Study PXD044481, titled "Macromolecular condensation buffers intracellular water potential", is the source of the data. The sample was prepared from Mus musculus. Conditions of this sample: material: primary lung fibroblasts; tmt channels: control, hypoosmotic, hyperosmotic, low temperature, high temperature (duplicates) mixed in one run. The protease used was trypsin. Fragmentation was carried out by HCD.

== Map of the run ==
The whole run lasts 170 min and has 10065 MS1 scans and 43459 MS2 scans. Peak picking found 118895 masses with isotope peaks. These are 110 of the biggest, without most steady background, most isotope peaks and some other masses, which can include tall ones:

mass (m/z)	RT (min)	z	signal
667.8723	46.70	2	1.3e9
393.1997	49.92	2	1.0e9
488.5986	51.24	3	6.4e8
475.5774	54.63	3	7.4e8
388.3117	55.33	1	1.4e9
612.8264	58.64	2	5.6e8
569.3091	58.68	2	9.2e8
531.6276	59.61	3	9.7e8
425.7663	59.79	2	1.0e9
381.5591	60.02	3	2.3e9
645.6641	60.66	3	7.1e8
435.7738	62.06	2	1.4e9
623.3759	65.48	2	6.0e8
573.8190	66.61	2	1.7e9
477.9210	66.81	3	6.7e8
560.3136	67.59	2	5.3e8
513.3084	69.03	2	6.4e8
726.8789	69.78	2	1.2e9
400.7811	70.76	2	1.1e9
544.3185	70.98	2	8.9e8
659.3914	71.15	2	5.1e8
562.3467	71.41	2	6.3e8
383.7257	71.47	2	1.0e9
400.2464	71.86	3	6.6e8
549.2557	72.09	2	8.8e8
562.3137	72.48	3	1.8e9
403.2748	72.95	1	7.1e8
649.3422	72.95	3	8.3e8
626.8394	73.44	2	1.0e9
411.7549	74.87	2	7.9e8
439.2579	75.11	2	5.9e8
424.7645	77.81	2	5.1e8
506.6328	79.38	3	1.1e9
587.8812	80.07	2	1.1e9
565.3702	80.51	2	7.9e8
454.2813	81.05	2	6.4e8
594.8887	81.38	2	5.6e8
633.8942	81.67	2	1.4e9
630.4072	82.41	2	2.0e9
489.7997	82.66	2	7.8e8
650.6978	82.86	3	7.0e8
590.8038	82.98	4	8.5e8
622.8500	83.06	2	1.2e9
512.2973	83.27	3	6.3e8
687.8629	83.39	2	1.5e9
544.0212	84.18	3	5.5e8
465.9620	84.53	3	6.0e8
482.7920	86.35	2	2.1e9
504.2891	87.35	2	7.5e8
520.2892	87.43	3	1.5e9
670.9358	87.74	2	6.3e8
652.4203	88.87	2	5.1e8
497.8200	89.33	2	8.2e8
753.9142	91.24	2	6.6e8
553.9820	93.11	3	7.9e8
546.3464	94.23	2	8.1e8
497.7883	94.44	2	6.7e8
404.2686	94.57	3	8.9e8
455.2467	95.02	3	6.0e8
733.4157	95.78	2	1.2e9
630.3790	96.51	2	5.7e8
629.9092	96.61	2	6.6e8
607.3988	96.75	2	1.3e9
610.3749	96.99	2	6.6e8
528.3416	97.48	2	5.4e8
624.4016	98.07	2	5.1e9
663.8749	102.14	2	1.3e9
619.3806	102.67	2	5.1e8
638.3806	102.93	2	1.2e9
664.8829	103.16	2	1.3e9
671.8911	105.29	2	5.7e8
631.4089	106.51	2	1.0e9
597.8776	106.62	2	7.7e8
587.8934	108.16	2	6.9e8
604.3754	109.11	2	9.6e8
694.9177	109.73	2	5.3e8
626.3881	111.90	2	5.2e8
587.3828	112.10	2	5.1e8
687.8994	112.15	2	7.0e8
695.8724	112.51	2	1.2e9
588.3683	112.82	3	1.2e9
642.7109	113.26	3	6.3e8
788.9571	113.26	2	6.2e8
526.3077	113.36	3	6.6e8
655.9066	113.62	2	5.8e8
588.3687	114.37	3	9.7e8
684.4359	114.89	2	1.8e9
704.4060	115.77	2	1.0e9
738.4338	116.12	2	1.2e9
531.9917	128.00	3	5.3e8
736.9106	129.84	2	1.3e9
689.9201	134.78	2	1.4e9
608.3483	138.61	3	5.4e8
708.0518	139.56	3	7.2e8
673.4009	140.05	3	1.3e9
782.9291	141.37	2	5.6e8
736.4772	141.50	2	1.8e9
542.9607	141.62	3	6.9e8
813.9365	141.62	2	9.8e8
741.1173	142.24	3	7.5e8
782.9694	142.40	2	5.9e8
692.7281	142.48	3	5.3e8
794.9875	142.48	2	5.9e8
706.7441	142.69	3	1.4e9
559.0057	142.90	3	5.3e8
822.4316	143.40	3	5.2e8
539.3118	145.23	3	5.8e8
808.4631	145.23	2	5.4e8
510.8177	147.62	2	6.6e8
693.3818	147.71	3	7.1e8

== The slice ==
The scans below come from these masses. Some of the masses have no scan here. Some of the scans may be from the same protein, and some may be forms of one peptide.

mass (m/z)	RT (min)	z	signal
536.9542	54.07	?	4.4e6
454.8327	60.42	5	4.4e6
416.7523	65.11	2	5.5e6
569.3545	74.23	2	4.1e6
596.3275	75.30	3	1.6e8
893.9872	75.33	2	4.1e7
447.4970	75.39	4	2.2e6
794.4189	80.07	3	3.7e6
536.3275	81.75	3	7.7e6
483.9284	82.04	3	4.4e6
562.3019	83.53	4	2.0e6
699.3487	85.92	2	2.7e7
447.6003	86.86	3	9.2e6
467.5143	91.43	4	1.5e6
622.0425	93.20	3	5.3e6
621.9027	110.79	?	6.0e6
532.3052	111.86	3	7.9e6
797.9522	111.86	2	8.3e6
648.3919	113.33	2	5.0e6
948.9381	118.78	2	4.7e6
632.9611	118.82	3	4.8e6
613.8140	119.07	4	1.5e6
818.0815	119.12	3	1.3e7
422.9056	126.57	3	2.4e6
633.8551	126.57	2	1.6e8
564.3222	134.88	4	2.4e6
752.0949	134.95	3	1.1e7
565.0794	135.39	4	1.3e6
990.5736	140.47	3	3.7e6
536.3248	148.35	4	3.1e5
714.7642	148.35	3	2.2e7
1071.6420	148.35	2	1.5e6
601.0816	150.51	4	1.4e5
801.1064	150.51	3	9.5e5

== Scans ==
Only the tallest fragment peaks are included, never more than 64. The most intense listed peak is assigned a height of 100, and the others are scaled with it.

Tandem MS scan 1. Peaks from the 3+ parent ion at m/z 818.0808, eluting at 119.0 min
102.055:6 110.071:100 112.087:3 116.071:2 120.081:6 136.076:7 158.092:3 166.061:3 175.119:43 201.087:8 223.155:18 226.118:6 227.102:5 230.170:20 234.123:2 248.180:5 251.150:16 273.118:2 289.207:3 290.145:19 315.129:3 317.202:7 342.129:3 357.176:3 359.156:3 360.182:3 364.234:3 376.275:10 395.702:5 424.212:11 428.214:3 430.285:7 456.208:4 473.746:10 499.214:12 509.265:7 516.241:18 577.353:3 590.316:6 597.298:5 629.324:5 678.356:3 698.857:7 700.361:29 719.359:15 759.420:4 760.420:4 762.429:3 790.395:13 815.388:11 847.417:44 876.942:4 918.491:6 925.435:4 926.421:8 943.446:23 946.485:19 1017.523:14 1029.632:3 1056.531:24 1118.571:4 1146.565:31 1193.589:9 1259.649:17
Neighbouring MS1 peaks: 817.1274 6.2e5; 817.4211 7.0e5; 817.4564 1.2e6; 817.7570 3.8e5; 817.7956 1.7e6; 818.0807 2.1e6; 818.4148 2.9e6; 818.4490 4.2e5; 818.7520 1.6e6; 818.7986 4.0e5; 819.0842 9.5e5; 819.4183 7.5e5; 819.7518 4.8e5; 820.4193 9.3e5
Assignments:
  102.055 imm(E)
  110.071 imm(H)
  112.087 imm(R-NH3)
  158.092 y1-NH3
  175.119 y1
  201.087 int. EA
  223.155 int. LH-CO
  227.102 int. PE
  230.170 tag ion
  251.150 int. LH
  273.118 y2-NH3
  289.207 a1
  290.145 y2
  315.129 int. QDA
  317.202 b1
  342.129 int. PED
  357.176 int. IQD
  364.234 int. LHI
  428.214 int. IQDA
  430.285 b2
  499.214 y4-NH3
  516.241 y4
  590.316 b3
  597.298 y10^2+
  629.324 y5
  698.857 b11^2+
  700.361 y6
  719.359 b4
  790.395 b5
  815.388 y7
  847.417 b6
  876.942 b14^2+
  918.491 a7
  925.435 y8-H2O
  926.421 y8-NH3
  943.446 y8
  946.485 b7
  1017.523 b8
  1056.531 y9
  1118.571 a9
  1146.565 b9
  1193.589 y10
  1259.649 b10
Proposed peptide: (+229.16)-SIC(+57.02)EAGVAELHIQDALPEDR
Assignment confidence: 99%
Alternative assignments: none in contention

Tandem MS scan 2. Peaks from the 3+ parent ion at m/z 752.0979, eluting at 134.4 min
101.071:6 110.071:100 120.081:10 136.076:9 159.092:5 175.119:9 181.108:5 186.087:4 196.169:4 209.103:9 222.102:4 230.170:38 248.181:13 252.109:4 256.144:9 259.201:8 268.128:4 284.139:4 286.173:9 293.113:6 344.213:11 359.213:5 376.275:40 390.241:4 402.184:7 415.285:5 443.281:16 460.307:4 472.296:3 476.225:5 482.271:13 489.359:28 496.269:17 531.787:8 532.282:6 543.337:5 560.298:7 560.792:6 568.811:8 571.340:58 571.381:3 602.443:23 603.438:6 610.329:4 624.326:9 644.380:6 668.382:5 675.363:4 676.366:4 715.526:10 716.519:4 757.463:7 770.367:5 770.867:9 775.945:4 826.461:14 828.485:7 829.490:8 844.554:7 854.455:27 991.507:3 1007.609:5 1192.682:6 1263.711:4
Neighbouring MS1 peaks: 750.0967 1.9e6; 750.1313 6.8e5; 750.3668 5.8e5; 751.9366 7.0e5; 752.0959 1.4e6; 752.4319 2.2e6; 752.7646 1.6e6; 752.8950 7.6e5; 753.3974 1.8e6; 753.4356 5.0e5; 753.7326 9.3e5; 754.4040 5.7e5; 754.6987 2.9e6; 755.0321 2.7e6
Assignments:
  101.071 imm(Q)
  110.071 imm(H)
  136.076 imm(Y)
  159.092 imm(W)
  181.108 int. HA-CO
  186.087 int. GQ
  209.103 int. HA
  230.170 tag ion
  256.144 int. PW-CO
  284.139 int. PW
  293.113 int. YE
  344.213 b1
  376.275 y1
  415.285 a2
  443.281 b2
  489.359 y2
  496.269 b6^2+
  531.787 b7^2+
  560.298 b8^2+
  571.340 b3
  602.443 y3
  624.326 b9^2+
  715.526 y4
Proposed peptide: (+229.16)-NVQPWHAGQYEILLK(+229.16)
Assignment confidence: 99%
Alternative assignments: none in contention

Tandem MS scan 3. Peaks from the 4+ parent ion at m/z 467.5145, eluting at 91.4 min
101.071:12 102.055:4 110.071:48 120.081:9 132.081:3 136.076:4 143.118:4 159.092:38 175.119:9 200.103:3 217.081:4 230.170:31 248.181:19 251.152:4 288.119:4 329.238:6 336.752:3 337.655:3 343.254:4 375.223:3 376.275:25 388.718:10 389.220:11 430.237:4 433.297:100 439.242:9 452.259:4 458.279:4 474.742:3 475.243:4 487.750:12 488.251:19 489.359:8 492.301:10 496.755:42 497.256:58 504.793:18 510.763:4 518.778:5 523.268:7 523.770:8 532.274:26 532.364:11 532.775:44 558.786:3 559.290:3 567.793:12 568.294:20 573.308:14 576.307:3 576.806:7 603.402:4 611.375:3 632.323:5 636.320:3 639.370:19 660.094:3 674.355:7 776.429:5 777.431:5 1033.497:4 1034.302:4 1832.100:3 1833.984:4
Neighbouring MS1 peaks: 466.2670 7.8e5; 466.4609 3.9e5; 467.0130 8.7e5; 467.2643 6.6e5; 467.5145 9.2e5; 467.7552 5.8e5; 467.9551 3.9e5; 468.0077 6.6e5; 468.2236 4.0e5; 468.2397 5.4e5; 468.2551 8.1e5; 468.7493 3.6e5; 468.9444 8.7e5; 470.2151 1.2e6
Assignments:
  101.071 imm(Q)
  110.071 imm(H)
  120.081 imm(F)
  136.076 imm(Y)
  200.103 int. AQ
  217.081 int. TD
  230.170 tag ion
  288.119 int. TDA
  329.238 b1
  376.275 y1
  388.718 b4^2+
  389.220 b4^2+ M+1
  430.237 b5-H2O^2+
  433.297 y2
  439.242 b5^2+
  487.750 b6-H2O^2+
  488.251 b6-H2O^2+ M+1
  492.301 b2
  496.755 b6^2+
  497.256 b6^2+ M+1
  523.268 b7-H2O^2+
  523.770 b7-H2O^2+ M+1
  532.274 b7^2+
  532.364 y3
  532.775 b7^2+ M+1
  558.786 b8-H2O^2+
  559.290 b8-H2O^2+ M+1
  567.793 b8^2+
  568.294 b8^2+ M+1
  603.402 y4
  611.375 a3
  639.370 b3
  776.429 b4
  777.431 b4 M+1
Proposed peptide: (+229.16)-VYFHTDAAQAVGK(+229.16) picked at isotope +2
Assignment confidence: 99%
Alternative assignments: none in contention

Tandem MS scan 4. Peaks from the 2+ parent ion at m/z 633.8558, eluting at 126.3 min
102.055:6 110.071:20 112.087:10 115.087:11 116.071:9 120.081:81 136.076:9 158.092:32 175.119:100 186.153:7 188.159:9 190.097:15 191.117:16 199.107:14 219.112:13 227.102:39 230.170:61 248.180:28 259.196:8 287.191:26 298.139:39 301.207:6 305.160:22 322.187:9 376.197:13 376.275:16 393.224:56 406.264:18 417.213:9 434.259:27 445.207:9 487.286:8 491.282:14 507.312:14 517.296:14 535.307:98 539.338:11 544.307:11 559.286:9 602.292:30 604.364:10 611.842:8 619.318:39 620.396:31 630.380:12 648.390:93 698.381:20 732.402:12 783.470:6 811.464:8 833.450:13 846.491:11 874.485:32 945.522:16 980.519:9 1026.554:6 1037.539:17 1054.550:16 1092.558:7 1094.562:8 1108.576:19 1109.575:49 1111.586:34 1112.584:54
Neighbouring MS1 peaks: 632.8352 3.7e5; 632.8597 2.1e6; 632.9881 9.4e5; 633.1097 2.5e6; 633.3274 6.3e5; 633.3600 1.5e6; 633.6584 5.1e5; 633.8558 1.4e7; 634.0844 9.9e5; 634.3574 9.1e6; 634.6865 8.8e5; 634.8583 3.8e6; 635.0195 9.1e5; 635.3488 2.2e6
Assignments:
  102.055 imm(E)
  112.087 imm(R-NH3)
  120.081 imm(F)
  158.092 y1-NH3
  175.119 y1
  191.117 int. AF-CO
  199.107 int. PE-CO
  219.112 int. AF
  227.102 int. PE
  230.170 tag ion
  259.196 a1
  287.191 b1
  298.139 int. PEA
  305.160 y2-NH3
  322.187 y2
  376.197 y3-NH3
  393.224 y3
  406.264 a2
  434.259 b2
  445.207 int. PEAF
  507.312 a3
  517.296 b3-H2O
  535.307 b3
  602.292 y5-NH3
  619.318 y5
  620.396 a4
  630.380 b4-H2O
  648.390 b4
  732.402 y6
  833.450 y7
  846.491 a6
  874.485 b6
  945.522 b7
  980.519 y8
Proposed peptide: (+229.16)-GFTIPEAFR
Assignment confidence: 99%
Alternative assignments: none in contention

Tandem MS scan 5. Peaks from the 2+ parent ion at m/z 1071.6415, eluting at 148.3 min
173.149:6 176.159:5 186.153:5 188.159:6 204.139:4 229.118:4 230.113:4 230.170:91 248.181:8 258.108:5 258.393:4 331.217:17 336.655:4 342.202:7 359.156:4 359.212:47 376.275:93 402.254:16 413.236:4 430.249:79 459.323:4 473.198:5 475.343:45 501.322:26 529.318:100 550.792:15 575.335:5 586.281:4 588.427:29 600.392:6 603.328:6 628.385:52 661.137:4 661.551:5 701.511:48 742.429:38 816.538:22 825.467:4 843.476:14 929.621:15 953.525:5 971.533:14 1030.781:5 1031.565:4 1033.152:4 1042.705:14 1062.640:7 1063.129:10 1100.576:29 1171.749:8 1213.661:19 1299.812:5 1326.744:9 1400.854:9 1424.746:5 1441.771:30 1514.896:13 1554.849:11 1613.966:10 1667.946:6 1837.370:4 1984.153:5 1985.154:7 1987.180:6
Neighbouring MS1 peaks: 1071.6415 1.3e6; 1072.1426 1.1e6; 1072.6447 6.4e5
Assignments:
  229.118 int. LD
  230.113 int. TQ
  230.170 tag ion
  258.108 int. QE
  331.217 a1
  342.202 int. LLD
  359.156 int. TQE
  359.212 b1
  376.275 y1
  402.254 a2
  430.249 b2
  473.198 int. NTQE
  475.343 y2
  501.322 a3
  529.318 b3
  588.427 y3
  600.392 a4
  628.385 b4
  701.511 y4
  742.429 b5
  816.538 y5
  825.467 b6-H2O
  843.476 b6
  929.621 y6
  953.525 b7-H2O
  971.533 b7
  1042.705 y7
  1062.640 precursor-H2O^2+
  1063.129 precursor-NH3^2+
  1100.576 b8
  1171.749 y8
  1213.661 b9
  1299.812 y9
  1326.744 b10
  1400.854 y10
  1424.746 b11-NH3
  1441.771 b11
  1514.896 y11
  1554.849 b12
  1613.966 y12
  1667.946 b13
Proposed peptide: (+229.16)-EAVVNTQELLDLLVK(+229.16)
Assignment confidence: 99%
Alternative assignments: none in contention

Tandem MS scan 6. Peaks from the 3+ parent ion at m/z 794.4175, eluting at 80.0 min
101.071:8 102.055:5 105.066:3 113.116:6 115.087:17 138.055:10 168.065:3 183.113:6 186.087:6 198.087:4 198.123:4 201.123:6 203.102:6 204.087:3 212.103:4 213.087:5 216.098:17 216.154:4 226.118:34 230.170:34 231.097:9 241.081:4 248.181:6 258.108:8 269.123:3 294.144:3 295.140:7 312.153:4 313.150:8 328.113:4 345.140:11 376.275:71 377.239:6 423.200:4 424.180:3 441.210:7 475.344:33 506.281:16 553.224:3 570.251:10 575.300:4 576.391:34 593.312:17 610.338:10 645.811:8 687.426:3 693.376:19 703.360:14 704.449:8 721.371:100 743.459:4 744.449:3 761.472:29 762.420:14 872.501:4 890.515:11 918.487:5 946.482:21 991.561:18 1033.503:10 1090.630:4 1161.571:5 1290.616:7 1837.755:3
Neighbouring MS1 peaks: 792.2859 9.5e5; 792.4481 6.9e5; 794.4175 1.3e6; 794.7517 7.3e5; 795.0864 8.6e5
Assignments:
  101.071 imm(Q)
  102.055 imm(E)
  183.113 int. VT-H2O
  186.087 int. GQ
  198.087 int. SQ-H2O
  198.123 int. QP-CO
  201.123 int. VT
  203.102 int. TE-CO
  213.087 int. TE-H2O
  216.098 int. SQ
  226.118 int. QP
  230.170 tag ion
  231.097 int. TE
  258.108 int. QE
  295.140 int. SQP-H2O
  313.150 int. SQP
  345.140 int. ESQ
  376.275 y1
  377.239 b1
  441.210 int. SQPQ
  475.344 y2
  506.281 b2
  570.251 int. PQSQE
  575.300 b3-H2O
  576.391 y3
  593.312 b3
  610.338 y9^2+
  687.426 y4-NH3
  693.376 a4
  703.360 b4-H2O
  704.449 y4
  721.371 b4
  743.459 y5-H2O
  744.449 y5-NH3
  761.472 y5
  872.501 y6-H2O
  890.515 y6
  918.487 a6
  946.482 b6
  991.561 y7
  1090.630 y8
  1161.571 b8
  1290.616 b9
Proposed peptide: (+229.16)-FESQPQSQEVTEGQTVK(+229.16) picked at isotope +1
Assignment confidence: 99%
Alternative assignments: none in contention

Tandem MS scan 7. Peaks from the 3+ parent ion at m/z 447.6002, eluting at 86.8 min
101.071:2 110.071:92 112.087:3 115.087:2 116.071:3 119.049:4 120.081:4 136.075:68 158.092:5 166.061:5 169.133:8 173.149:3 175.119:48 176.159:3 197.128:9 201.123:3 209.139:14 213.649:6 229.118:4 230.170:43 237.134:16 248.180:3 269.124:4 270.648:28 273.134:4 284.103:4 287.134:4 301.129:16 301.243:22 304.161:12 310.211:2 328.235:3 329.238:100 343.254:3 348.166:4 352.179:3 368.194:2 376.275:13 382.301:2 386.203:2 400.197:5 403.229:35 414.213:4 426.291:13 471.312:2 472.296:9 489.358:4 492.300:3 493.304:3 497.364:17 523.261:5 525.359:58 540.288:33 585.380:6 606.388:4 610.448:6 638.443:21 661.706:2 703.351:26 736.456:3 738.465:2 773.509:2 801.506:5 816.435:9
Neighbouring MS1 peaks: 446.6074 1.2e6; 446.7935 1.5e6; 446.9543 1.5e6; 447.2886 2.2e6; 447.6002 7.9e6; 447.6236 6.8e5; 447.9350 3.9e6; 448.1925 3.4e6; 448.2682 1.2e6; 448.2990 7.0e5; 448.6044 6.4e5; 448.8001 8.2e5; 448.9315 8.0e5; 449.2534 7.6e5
Assignments:
  110.071 imm(H)
  112.087 imm(R-NH3)
  136.075 imm(Y)
  158.092 y1-NH3
  169.133 int. PV-CO
  175.119 y1
  197.128 int. PV
  201.123 int. VE-CO
  209.139 int. HV-CO
  229.118 int. VE
  230.170 tag ion
  237.134 int. HV
  270.648 y4^2+
  273.134 int. YH-CO
  287.134 y2-NH3
  301.129 int. YH
  301.243 a1
  304.161 y2
  310.211 int. PVL
  329.238 b1
  352.179 y5^2+
  386.203 y3-NH3
  400.197 int. YHV
  403.229 y3
  414.213 int. LYH
  426.291 b2
  497.364 a3
  523.261 y4-NH3
  525.359 b3
  540.288 y4
  610.448 a4
  638.443 b4
  703.351 y5
  773.509 a5
  801.506 b5
  816.435 y6
Proposed peptide: (+229.16)-VPVLYHVER
Assignment confidence: 99%
Alternative assignments: none in contention

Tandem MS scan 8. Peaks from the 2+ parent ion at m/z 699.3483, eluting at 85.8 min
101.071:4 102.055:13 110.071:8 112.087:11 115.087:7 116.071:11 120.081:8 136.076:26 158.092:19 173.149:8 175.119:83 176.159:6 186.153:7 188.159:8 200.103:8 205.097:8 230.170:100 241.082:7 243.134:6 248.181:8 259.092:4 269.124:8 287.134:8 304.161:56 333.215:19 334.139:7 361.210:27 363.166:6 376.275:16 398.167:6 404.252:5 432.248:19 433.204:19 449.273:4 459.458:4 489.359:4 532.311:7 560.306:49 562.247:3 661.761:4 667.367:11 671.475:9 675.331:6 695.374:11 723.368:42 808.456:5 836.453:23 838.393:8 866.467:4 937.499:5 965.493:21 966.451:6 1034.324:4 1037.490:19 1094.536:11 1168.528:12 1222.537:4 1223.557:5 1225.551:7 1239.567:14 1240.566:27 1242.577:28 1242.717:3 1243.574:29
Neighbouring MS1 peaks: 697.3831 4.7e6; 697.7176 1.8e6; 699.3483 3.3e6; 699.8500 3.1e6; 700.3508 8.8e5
Assignments:
  101.071 imm(Q)
  102.055 imm(E)
  112.087 imm(R-NH3)
  136.076 imm(Y)
  158.092 y1-NH3
  175.119 y1
  200.103 int. AQ
  230.170 tag ion
  241.082 int. EE-H2O
  243.134 int. LE
  259.092 int. EE
  287.134 y2-NH3
  304.161 y2
  333.215 a1
  361.210 b1
  363.166 int. AQY
  404.252 a2
  432.248 b2
  433.204 y3
  532.311 a3
  560.306 b3
  562.247 y4
  675.331 y5
  695.374 a4
  723.368 b4
  808.456 a5
  836.453 b5
  838.393 y6
  937.499 a6
  965.493 b6
  966.451 y7
  1037.490 y8
  1094.536 b7
Proposed peptide: (+229.16)-MAQYLEEER
Assignment confidence: 99%
Alternative assignments: none in contention

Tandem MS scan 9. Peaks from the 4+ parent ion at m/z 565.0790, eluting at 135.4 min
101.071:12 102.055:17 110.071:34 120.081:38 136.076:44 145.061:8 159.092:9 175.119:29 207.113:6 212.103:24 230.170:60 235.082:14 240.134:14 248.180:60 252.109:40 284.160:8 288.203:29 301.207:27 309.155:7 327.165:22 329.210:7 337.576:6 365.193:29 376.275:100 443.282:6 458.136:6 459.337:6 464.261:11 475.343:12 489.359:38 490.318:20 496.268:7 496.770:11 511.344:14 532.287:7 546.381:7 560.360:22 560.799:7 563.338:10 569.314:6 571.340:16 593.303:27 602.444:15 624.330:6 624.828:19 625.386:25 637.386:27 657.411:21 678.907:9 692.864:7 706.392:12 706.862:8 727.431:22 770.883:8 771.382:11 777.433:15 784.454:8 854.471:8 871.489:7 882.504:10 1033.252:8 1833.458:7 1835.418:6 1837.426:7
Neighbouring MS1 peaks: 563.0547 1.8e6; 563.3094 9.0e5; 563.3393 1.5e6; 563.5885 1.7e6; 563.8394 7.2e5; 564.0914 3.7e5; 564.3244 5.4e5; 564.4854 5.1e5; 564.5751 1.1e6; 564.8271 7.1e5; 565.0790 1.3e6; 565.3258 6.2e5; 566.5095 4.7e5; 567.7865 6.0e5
Assignments:
  101.071 imm(Q)
  102.055 imm(E)
  110.071 imm(H)
  136.076 imm(Y)
  159.092 imm(W)
  230.170 tag ion
  376.275 y1
  443.282 b2
  489.359 y2
  496.268 b6^2+
  496.770 b6^2+ M+1
  571.340 b3
  602.444 y3
  624.330 b9^2+
  624.828 b9^2+ M+1
  854.471 b5
Proposed peptide: (+229.16)-NVQPWHAGQYEILLK(+229.16) picked at isotope +3
Assignment confidence: 90%
Alternative assignments: none in contention

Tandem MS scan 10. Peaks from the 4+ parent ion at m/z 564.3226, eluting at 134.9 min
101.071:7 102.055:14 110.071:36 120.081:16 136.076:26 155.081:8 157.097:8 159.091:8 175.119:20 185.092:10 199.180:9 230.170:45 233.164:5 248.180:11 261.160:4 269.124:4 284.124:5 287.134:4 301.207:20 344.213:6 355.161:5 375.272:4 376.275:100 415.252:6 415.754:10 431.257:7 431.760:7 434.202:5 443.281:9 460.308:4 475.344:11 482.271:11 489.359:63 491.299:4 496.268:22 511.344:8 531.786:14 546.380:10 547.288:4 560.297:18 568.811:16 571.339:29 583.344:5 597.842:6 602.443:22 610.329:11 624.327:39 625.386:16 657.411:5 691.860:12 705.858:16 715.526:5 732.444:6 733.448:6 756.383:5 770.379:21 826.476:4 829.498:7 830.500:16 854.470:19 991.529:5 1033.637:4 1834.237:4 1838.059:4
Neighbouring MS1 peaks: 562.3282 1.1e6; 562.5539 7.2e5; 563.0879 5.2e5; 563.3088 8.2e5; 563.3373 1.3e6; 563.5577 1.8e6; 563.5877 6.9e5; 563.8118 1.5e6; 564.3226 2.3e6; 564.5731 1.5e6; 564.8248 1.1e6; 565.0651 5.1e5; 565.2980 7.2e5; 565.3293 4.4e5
The same neutral mass as scan 2, at another charge and at about the same time. The peaks in common include that scan's b6^2+, b7^2+, b8^2+, b9^2+, y1, y2, y3 and y4.
Assignments:
  101.071 imm(Q)
  102.055 imm(E)
  110.071 imm(H)
  136.076 imm(Y)
  159.091 imm(W)
  230.170 tag ion
  344.213 b1
  376.275 y1
  443.281 b2
  489.359 y2
  496.268 b6^2+
  531.786 b7^2+
  560.297 b8^2+
  571.339 b3
  602.443 y3
  624.327 b9^2+
  705.858 b10^2+
  715.526 y4
  770.379 b11^2+
  826.476 a5
  854.470 b5
  991.529 b6
Proposed peptide: (+229.16)-NVQPWHAGQYEILLK(+229.16)
Assignment confidence: 99%
Alternative assignments: none in contention

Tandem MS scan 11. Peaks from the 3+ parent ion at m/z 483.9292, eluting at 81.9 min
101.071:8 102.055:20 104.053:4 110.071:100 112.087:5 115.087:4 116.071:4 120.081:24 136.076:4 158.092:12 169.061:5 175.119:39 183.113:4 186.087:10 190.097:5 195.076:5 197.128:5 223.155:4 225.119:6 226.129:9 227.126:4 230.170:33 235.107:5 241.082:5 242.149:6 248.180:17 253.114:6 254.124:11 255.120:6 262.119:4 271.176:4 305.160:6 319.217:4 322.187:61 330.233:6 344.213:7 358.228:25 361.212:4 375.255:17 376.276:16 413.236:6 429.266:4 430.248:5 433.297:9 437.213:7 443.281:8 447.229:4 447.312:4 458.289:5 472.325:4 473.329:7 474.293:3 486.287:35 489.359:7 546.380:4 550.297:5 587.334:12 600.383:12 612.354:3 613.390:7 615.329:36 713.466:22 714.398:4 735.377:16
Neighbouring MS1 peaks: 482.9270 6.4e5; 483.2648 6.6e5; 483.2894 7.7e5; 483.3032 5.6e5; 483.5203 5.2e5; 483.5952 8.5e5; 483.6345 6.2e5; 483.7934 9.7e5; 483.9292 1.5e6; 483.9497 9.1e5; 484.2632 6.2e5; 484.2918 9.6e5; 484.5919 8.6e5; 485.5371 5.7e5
Assignments:
  101.071 imm(Q)
  102.055 imm(E)
  112.087 imm(R-NH3)
  120.081 imm(F)
  158.092 y1-NH3
  175.119 y1
  230.170 tag ion
  305.160 y2-NH3
  322.187 y2
  330.233 a1
  358.228 b1
  437.213 y3
  458.289 a2
  486.287 b2
  550.297 y4
  587.334 a3
  615.329 b3
  714.398 b4
  735.377 y6
Proposed peptide: (+229.16)-QQEVGQLDFR picked at isotope +1
Assignment confidence: 99%
Alternative assignments: none in contention

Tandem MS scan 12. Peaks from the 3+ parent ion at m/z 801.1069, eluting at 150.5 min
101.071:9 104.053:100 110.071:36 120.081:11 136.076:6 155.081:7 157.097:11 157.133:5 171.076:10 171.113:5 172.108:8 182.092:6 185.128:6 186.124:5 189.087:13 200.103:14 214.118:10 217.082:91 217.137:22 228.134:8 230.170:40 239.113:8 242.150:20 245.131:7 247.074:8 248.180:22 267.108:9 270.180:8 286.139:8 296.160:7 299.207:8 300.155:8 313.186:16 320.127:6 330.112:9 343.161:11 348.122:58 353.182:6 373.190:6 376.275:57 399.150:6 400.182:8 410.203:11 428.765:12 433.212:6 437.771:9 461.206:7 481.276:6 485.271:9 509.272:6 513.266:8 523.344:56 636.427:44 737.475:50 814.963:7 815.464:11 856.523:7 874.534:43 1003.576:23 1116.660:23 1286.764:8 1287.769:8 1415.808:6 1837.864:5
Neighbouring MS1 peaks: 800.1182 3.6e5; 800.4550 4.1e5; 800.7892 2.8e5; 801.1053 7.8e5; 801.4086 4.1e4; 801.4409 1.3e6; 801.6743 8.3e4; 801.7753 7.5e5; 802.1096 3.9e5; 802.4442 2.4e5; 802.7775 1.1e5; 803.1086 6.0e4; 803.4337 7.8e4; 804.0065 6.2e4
Assignments:
  101.071 imm(Q)
  104.053 imm(M)
  110.071 imm(H)
  120.081 imm(F)
  157.097 int. GV
  157.133 int. AL-CO
  171.113 int. LG
  172.108 int. QA-CO
  185.128 int. AL
  189.087 a2
  200.103 int. QA
  214.118 int. GGV
  217.082 b2
  217.137 int. MI-CO
  228.134 int. LGG
  230.170 tag ion
  239.113 int. HT
  242.150 int. IQ
  245.131 int. MI
  247.074 int. DM
  267.108 int. EH
  286.139 int. GVE
  300.155 int. EGI
  313.186 int. IQA
  320.127 a3
  330.112 b3-H2O
  343.161 int. GGVE
  348.122 b3
  373.190 int. MIQ
  376.275 y1
  428.765 y5-H2O^2+
  433.212 a4
  437.771 y5^2+
  461.206 b4
  523.344 y2
  636.427 y3
  737.475 y4
  814.963 y13^2+
  815.464 y13^2+ M+1
  856.523 y5-H2O
  874.534 y5
  1003.576 y6
  1116.660 y7
  1286.764 y9
  1287.769 y9 M+1
  1415.808 y10
Proposed peptide: TDMIQALGGVEGILEHTLFK(+229.16)
Assignment confidence: 99%
Alternative assignments: none in contention

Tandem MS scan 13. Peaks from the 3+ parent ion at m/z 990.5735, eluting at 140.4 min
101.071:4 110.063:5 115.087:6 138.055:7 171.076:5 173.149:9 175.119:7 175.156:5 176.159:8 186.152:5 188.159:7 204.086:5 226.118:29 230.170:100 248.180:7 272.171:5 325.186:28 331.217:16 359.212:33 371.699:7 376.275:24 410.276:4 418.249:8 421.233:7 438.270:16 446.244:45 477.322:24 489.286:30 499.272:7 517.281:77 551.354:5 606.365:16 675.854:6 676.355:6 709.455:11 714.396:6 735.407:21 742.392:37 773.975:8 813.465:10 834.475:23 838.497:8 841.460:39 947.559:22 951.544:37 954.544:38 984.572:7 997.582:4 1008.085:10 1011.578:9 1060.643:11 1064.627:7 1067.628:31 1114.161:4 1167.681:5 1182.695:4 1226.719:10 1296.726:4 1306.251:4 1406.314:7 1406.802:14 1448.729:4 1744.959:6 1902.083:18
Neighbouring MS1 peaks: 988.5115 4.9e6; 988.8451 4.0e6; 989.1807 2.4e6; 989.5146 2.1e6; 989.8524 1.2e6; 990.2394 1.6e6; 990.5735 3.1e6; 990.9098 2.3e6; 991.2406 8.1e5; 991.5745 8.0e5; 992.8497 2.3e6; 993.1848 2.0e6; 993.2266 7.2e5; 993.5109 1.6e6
Assignments:
  101.071 imm(Q)
  226.118 int. PQ
  230.170 tag ion
  325.186 int. PQV
  331.217 a1
  359.212 b1
  376.275 y1
  418.249 a2
  438.270 int. PQVL
  446.244 b2
  477.322 y2
  489.286 a3
  499.272 b3-H2O
  517.281 b3
  551.354 int. PQVLL
  606.365 y3
  709.455 y8^2+
  714.396 a5
  735.407 y4
  742.392 b5
  773.975 y9^2+
  813.465 a6
  834.475 y5
  838.497 y10^2+
  841.460 b6
  947.559 y6
  951.544 y12^2+
  954.544 b7
  1008.085 y13^2+
  1011.578 b14^2+
  1060.643 y7
  1064.627 y14^2+
  1067.628 b8
  1114.161 y15^2+
  1226.719 y17^2+
  1902.083 y12
Proposed peptide: (+229.16)-ESAPQVLLPEEEK(+229.16)IIVEETK(+229.16) picked at isotope +1
Assignment confidence: 99%
Alternative assignments: none in contention

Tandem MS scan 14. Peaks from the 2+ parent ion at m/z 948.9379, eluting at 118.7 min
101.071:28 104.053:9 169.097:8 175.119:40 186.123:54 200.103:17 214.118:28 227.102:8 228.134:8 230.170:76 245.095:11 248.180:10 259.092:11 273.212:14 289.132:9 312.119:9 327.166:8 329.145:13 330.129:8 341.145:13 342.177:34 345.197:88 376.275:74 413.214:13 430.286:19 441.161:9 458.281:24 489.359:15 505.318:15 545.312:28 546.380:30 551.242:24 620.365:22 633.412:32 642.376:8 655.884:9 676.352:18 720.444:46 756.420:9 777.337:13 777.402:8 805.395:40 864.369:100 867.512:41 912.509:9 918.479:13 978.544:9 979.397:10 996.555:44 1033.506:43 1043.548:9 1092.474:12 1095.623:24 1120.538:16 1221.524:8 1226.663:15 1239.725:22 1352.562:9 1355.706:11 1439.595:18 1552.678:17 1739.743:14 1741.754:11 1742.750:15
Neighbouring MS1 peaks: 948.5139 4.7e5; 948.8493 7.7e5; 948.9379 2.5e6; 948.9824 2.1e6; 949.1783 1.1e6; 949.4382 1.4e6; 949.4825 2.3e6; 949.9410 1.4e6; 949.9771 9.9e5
Assignments:
  104.053 imm(M)
  175.119 y1
  230.170 tag ion
  289.132 y2-NH3
  341.145 int. PEN
  345.197 b1
  430.286 a2
  458.281 b2
  545.312 b3
  551.242 y4
  676.352 b4
  777.337 y6
  777.402 a5
  805.395 b5
  864.369 y7
  918.479 b6
  979.397 y8
  1033.506 b7
  1092.474 y9
  1120.538 b8
  1221.524 y10
  1352.562 y11
  1439.595 y12
  1552.678 y13
Proposed peptide: (+229.16)-DISMEIDSPENMMR
Assignment confidence: 99%
Alternative assignments: none in contention

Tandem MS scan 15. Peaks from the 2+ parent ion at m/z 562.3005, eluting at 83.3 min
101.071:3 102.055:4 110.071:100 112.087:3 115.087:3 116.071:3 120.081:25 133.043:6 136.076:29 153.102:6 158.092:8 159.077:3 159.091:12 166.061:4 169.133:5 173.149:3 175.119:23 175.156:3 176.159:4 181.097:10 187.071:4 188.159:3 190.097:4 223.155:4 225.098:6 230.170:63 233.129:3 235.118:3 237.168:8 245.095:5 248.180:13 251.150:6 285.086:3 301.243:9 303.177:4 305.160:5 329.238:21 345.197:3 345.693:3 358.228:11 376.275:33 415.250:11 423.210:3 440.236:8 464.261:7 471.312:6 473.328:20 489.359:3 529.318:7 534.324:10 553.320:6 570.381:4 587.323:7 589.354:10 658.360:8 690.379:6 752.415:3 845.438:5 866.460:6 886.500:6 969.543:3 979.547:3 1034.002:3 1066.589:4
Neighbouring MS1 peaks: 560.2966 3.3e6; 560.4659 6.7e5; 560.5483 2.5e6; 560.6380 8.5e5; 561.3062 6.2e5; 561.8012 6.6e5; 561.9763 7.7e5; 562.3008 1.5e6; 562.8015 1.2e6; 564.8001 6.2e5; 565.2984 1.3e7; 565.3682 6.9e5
Assignments: nothing assigned
Proposed peptide: no reliable match

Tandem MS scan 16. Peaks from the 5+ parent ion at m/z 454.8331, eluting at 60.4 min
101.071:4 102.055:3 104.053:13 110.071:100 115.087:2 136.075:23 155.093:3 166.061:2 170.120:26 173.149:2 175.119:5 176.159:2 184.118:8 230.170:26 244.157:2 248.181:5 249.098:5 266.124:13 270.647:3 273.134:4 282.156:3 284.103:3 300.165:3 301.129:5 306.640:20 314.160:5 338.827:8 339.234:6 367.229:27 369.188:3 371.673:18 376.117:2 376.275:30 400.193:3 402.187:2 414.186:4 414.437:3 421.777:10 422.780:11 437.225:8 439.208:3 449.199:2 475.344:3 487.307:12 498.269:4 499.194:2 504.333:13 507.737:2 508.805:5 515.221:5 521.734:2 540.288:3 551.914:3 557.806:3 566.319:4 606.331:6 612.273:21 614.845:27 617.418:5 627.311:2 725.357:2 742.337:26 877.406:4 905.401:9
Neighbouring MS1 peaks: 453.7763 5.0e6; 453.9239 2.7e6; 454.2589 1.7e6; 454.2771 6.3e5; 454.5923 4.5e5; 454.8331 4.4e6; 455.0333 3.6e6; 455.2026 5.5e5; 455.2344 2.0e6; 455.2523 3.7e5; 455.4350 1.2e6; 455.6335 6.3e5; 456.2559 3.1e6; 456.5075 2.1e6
Assignments:
  101.071 imm(Q)
  102.055 imm(E)
  104.053 imm(M)
  110.071 imm(H)
  136.075 imm(Y)
  184.118 b1^2+
  230.170 tag ion
  244.157 y2-NH3^2+
  273.134 int. YH-CO
  301.129 int. YH
  314.160 b3^2+
  339.234 a1
  367.229 b1
  369.188 int. PDR
  371.673 b4^2+
  376.117 int. MED
  376.275 y1
  400.193 int. DRQ
  487.307 y2-NH3
  498.269 b2
  504.333 y2
  508.805 y6^2+
  515.221 int. DRQD
  521.734 b6^2+
  551.914 b11^3+
  557.806 y7-NH3^2+
  566.319 y7^2+
  606.331 y8-NH3^2+
  612.273 int. PDRQD
  614.845 y8^2+
  617.418 y3
  627.311 b3
  725.357 int. PDRQDI
  742.337 b4
  877.406 a5
  905.401 b5
Proposed peptide: (+229.16)-HMEDYHPDRQDIQK(+229.16)
Assignment confidence: 99%
Alternative assignments: none in contention

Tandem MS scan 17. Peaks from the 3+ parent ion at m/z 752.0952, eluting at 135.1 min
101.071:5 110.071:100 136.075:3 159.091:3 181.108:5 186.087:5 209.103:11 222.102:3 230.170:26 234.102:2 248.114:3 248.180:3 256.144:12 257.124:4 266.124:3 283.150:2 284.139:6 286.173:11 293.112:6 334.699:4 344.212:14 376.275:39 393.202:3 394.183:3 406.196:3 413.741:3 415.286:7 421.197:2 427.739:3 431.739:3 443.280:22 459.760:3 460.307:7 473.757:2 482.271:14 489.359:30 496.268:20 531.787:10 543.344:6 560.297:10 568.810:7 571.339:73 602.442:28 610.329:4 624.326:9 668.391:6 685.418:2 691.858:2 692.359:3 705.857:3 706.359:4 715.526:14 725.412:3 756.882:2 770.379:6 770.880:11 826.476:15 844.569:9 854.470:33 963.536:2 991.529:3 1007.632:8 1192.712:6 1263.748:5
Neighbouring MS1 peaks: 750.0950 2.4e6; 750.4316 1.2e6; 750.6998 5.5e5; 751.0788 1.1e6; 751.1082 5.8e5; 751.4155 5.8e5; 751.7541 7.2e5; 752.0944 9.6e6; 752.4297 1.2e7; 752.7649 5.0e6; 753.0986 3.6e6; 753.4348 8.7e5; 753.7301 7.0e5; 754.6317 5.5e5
Same neutral mass as scan 10, in a different charge state and at about the same time. Shared peaks include scan 10's b8^2+, b9^2+, b10^2+, b11^2+, y1, y2, y3 and y4.
Assignments:
  101.071 imm(Q)
  110.071 imm(H)
  136.075 imm(Y)
  159.091 imm(W)
  181.108 int. HA-CO
  186.087 int. GQ
  209.103 int. HA
  230.170 tag ion
  256.144 int. PW-CO
  257.124 int. AGQ
  266.124 int. HAG
  284.139 int. PW
  293.112 int. YE
  344.212 b1
  376.275 y1
  394.183 int. HAGQ
  406.196 int. YEI
  415.286 a2
  421.197 int. PWH
  443.280 b2
  489.359 y2
  496.268 b6^2+
  531.787 b7^2+
  543.344 a3
  560.297 b8^2+
  571.339 b3
  602.442 y3
  624.326 b9^2+
  668.391 b4
  705.857 b10^2+
  706.359 b10^2+ M+1
  715.526 y4
  770.379 b11^2+
  770.880 b11^2+ M+1
  826.476 a5
  844.569 y5
  854.470 b5
  963.536 a6
  991.529 b6
  1007.632 y6
  1192.712 y8
  1263.748 y9
Proposed peptide: (+229.16)-NVQPWHAGQYEILLK(+229.16)
Assignment confidence: 99%
Alternative assignments: none in contention

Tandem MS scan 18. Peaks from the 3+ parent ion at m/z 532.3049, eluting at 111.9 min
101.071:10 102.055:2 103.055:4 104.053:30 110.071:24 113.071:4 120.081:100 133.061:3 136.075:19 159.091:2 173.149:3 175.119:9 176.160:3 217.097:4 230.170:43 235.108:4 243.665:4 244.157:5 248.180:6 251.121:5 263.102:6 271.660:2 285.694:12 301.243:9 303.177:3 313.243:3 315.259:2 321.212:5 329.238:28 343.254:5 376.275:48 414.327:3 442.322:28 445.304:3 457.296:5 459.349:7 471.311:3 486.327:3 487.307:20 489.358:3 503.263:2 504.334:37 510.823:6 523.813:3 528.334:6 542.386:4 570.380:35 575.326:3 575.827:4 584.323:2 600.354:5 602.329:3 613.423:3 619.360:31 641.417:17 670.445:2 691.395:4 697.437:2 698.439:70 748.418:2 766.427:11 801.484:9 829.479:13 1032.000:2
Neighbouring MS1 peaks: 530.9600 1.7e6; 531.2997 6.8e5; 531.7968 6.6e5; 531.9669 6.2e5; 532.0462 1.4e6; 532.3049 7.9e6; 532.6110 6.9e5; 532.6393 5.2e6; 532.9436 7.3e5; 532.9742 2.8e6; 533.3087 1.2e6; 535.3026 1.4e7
Assignments:
  101.071 imm(Q)
  104.053 imm(M)
  120.081 imm(F)
  230.170 tag ion
  235.108 int. FD-CO
  244.157 y2-NH3^2+
  263.102 int. FD
  301.243 a1
  329.238 b1
  376.275 y1
  414.327 a2
  442.322 b2
  486.327 y2-H2O
  487.307 y2-NH3
  504.334 y2
  542.386 a3
  570.380 b3
  602.329 y3-NH3
  613.423 a4
  619.360 y3
  641.417 b4
  670.445 a5
  698.439 b5
  748.418 y4-H2O
  766.427 y4
  801.484 a6
  829.479 b6
Proposed peptide: (+229.16)-VIQAGMFDQK(+229.16)
Assignment confidence: 99%
Alternative assignments: none in contention

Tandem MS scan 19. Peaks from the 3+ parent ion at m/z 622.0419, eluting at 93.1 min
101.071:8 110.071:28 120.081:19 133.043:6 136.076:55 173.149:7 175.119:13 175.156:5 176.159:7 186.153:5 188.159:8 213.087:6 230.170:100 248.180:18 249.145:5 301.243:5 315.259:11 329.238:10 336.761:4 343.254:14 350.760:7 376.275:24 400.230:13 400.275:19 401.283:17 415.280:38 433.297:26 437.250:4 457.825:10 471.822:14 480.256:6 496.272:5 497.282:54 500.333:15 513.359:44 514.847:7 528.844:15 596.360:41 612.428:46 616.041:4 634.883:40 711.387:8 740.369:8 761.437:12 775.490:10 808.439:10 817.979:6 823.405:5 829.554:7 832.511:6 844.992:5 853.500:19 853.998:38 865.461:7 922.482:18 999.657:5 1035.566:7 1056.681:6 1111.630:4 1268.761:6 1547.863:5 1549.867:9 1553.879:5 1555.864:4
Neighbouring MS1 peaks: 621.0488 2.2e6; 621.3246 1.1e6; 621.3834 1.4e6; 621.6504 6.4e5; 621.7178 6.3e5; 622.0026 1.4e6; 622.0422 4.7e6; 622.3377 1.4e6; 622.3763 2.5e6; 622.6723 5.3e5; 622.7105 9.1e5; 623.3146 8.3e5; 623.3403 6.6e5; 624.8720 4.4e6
Assignments:
  136.076 imm(Y)
  230.170 tag ion
  315.259 a1
  343.254 b1
  350.760 b2^2+
  376.275 y1
  415.280 b3^2+
  433.297 y2
  471.822 b4^2+
  500.333 b5^2+
  528.844 b6^2+
  596.360 y3
  616.041 precursor-H2O^3+
  634.883 b8^2+
  711.387 y4
  761.437 y10^2+
  808.439 y5
  829.554 b3
  865.461 y6
  922.482 y7
  999.657 b5
  1035.566 y8
  1056.681 b6
  1268.761 b8
Proposed peptide: (+229.16)-IK(+229.16)ELGGPDYGK(+229.16)
Assignment confidence: 99%
Alternative assignments: none in contention

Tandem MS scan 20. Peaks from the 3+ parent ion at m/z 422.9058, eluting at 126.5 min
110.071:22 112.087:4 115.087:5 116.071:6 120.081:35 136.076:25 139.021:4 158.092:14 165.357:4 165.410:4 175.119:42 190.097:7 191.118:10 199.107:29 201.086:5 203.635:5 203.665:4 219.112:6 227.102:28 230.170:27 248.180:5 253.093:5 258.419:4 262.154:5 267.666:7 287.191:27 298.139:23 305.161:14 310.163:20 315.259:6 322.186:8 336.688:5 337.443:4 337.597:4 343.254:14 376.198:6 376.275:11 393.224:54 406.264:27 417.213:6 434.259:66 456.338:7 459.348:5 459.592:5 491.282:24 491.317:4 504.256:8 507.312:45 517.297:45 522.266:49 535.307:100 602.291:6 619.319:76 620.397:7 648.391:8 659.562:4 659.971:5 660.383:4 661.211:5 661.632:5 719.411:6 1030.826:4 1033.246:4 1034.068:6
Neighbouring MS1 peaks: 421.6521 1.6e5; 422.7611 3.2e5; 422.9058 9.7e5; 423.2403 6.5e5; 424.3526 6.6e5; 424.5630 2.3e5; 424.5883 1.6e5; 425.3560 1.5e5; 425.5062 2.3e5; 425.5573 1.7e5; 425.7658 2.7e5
Same neutral mass as scan 4, at another charge and at about the same time. The peaks in common include that scan's b1, b2, b3, b4, y1, y2, y3 and y5.
Assignments:
  112.087 imm(R-NH3)
  120.081 imm(F)
  158.092 y1-NH3
  175.119 y1
  191.118 int. AF-CO
  199.107 int. PE-CO
  201.086 int. EA
  219.112 int. AF
  227.102 int. PE
  230.170 tag ion
  287.191 b1
  298.139 int. PEA
  305.161 y2-NH3
  310.163 y5^2+
  322.186 y2
  376.198 y3-NH3
  393.224 y3
  406.264 a2
  434.259 b2
  504.256 y4-H2O
  507.312 a3
  517.297 b3-H2O
  522.266 y4
  535.307 b3
  602.291 y5-NH3
  619.319 y5
  620.397 a4
  648.391 b4
Proposed peptide: (+229.16)-GFTIPEAFR
Assignment confidence: 99%
Alternative assignments: none in contention

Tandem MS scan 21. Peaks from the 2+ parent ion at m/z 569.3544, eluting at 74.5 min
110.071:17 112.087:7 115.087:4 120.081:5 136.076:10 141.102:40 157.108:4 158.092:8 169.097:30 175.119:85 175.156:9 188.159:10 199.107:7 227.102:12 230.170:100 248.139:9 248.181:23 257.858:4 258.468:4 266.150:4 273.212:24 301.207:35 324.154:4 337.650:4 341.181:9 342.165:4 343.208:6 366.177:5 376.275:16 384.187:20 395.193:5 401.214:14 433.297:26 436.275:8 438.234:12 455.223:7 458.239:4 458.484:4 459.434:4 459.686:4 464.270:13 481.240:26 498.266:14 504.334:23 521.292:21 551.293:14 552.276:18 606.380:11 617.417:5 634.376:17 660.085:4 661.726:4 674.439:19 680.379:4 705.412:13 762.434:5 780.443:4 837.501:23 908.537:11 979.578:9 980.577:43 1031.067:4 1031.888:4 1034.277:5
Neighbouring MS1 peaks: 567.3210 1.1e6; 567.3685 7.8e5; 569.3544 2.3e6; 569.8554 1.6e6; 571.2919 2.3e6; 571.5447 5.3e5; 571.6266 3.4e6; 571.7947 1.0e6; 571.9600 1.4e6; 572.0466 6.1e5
Assignments:
  136.076 imm(Y)
  230.170 tag ion
  273.212 a1
  301.207 b1
  376.275 y1
  433.297 y2
  436.275 a2
  464.270 b2
  504.334 y3
  521.292 b3
  606.380 a4
  617.417 y4
  634.376 b4
  674.439 y5
  705.412 b5
  762.434 b6
  837.501 y6
Proposed peptide: (+229.16)-AYGLAGK(+229.16)
Assignment confidence: 99%
Alternative assignments: none in contention

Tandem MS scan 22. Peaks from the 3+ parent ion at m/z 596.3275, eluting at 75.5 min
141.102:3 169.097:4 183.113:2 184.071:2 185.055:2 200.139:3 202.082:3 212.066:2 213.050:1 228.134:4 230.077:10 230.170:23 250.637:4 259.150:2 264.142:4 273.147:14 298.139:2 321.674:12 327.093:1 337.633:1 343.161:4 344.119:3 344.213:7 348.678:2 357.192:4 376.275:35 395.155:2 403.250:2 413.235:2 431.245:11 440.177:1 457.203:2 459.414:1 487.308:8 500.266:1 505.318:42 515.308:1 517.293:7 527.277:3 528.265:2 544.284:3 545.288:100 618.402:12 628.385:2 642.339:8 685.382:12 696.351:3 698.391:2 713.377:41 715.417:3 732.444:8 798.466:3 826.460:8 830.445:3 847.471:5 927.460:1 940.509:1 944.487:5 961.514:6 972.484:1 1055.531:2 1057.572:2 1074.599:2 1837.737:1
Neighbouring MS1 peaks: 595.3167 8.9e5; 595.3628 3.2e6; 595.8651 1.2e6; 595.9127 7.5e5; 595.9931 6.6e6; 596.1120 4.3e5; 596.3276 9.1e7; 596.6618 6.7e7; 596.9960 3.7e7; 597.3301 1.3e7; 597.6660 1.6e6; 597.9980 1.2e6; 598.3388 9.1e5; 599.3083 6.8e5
Assignments:
  141.102 int. PA-CO
  169.097 int. PA
  184.071 int. SN-H2O
  200.139 int. LN-CO
  202.082 int. SN
  228.134 int. LN
  230.077 int. ND
  230.170 tag ion
  343.161 int. LND
  344.119 int. NDN
  344.213 b1
  376.275 y1
  403.250 a2
  413.235 b2-H2O
  431.245 b2
  457.203 int. LNDN
  487.308 y2-H2O
  505.318 y2
  517.293 a3
  527.277 b3-H2O
  528.265 b3-NH3
  545.288 b3
  618.402 y3
  642.339 b4
  685.382 a5
  696.351 b5-NH3
  713.377 b5
  715.417 y4-NH3
  732.444 y4
  798.466 a6
  826.460 b6
  830.445 y5-NH3
  847.471 y5
  940.509 b7
  944.487 y6-NH3
  961.514 y6
  1055.531 b8
  1057.572 y7-NH3
  1074.599 y7
Proposed peptide: (+229.16)-NSNPALNDNLEK(+229.16)
Assignment confidence: 99%
Alternative assignments: none in contention

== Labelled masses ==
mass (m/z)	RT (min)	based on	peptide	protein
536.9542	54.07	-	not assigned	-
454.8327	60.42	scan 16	(+229.16)-HMEDYHPDRQDIQK(+229.16)	Arhgef7
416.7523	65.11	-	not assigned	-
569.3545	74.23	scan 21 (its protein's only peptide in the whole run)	(+229.16)-AYGLAGK(+229.16)	Slc38a2 (rests on one peptide)
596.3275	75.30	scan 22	(+229.16)-NSNPALNDNLEK(+229.16)	Clic1
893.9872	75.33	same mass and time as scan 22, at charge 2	(+229.16)-NSNPALNDNLEK(+229.16)	Clic1
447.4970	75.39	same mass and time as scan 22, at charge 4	(+229.16)-NSNPALNDNLEK(+229.16)	Clic1
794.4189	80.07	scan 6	(+229.16)-FESQPQSQEVTEGQTVK(+229.16) picked at isotope +1	Mylk
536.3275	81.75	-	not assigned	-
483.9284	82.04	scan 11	(+229.16)-QQEVGQLDFR picked at isotope +1	Mylk
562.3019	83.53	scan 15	not assigned	-
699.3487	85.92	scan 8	(+229.16)-MAQYLEEER	Ccdc6
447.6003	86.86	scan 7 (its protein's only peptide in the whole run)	(+229.16)-VPVLYHVER	Acot8 (rests on one peptide)
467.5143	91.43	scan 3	(+229.16)-VYFHTDAAQAVGK(+229.16) picked at isotope +2	Nfs1
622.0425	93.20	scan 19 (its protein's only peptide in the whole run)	(+229.16)-IK(+229.16)ELGGPDYGK(+229.16)	Isy1 (rests on one peptide)
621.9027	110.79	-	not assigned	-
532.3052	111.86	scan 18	(+229.16)-VIQAGMFDQK(+229.16)	Smarca2 (or a close relative)
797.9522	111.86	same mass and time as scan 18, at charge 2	(+229.16)-VIQAGMFDQK(+229.16)	Smarca2 (or a close relative)
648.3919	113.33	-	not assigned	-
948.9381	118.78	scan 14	(+229.16)-DISMEIDSPENMMR	Ccdc6
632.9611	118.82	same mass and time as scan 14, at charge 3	(+229.16)-DISMEIDSPENMMR	Ccdc6
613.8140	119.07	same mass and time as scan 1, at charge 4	(+229.16)-SIC(+57.02)EAGVAELHIQDALPEDR	Mylk
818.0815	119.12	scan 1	(+229.16)-SIC(+57.02)EAGVAELHIQDALPEDR	Mylk
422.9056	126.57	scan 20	(+229.16)-GFTIPEAFR	Clic1
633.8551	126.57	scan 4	(+229.16)-GFTIPEAFR	Clic1
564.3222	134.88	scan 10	(+229.16)-NVQPWHAGQYEILLK(+229.16)	Mylk
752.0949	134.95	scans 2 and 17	(+229.16)-NVQPWHAGQYEILLK(+229.16)	Mylk
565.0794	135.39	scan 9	(+229.16)-NVQPWHAGQYEILLK(+229.16) picked at isotope +3	Mylk
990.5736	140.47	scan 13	(+229.16)-ESAPQVLLPEEEK(+229.16)IIVEETK(+229.16) picked at isotope +1	Arhgef7
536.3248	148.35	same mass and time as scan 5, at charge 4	(+229.16)-EAVVNTQELLDLLVK(+229.16)	Prpf8
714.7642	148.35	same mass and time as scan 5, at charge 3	(+229.16)-EAVVNTQELLDLLVK(+229.16)	Prpf8
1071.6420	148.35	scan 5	(+229.16)-EAVVNTQELLDLLVK(+229.16)	Prpf8
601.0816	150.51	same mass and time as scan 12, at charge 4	TDMIQALGGVEGILEHTLFK(+229.16)	Prpf8
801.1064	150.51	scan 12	TDMIQALGGVEGILEHTLFK(+229.16)	Prpf8

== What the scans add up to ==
- Scans 1, 2, 6, 9, 10, 11 and 17: 4 peptides of Myosin light chain kinase, smooth muscle (Mylk, Q6PDN3). These scans cover residues 404-420, 547-566, 771-785 and 877-886 of its 1941 residues.
- Scans 4, 20 and 22: 2 peptides of Chloride intracellular channel protein 1 (Clic1, Q9Z1Q5). These scans cover residues 120-131 and 196-204 of its 241 residues.
- Scans 5 and 12: 2 peptides of Pre-mRNA-processing-splicing factor 8 (Prpf8, Q99PV0). These scans cover residues 1276-1290 and 1472-1491 of its 2335 residues.
- Scans 8 and 14: 2 peptides of Coiled-coil domain-containing protein 6 (Ccdc6, D3YZP9). These scans cover residues 240-253 and 280-288 of its 469 residues.
- Scans 13 and 16: 2 peptides of Rho guanine nucleotide exchange factor 7 (Arhgef7, Q9ES28). These scans cover residues 402-415 and 775-794 of its 862 residues.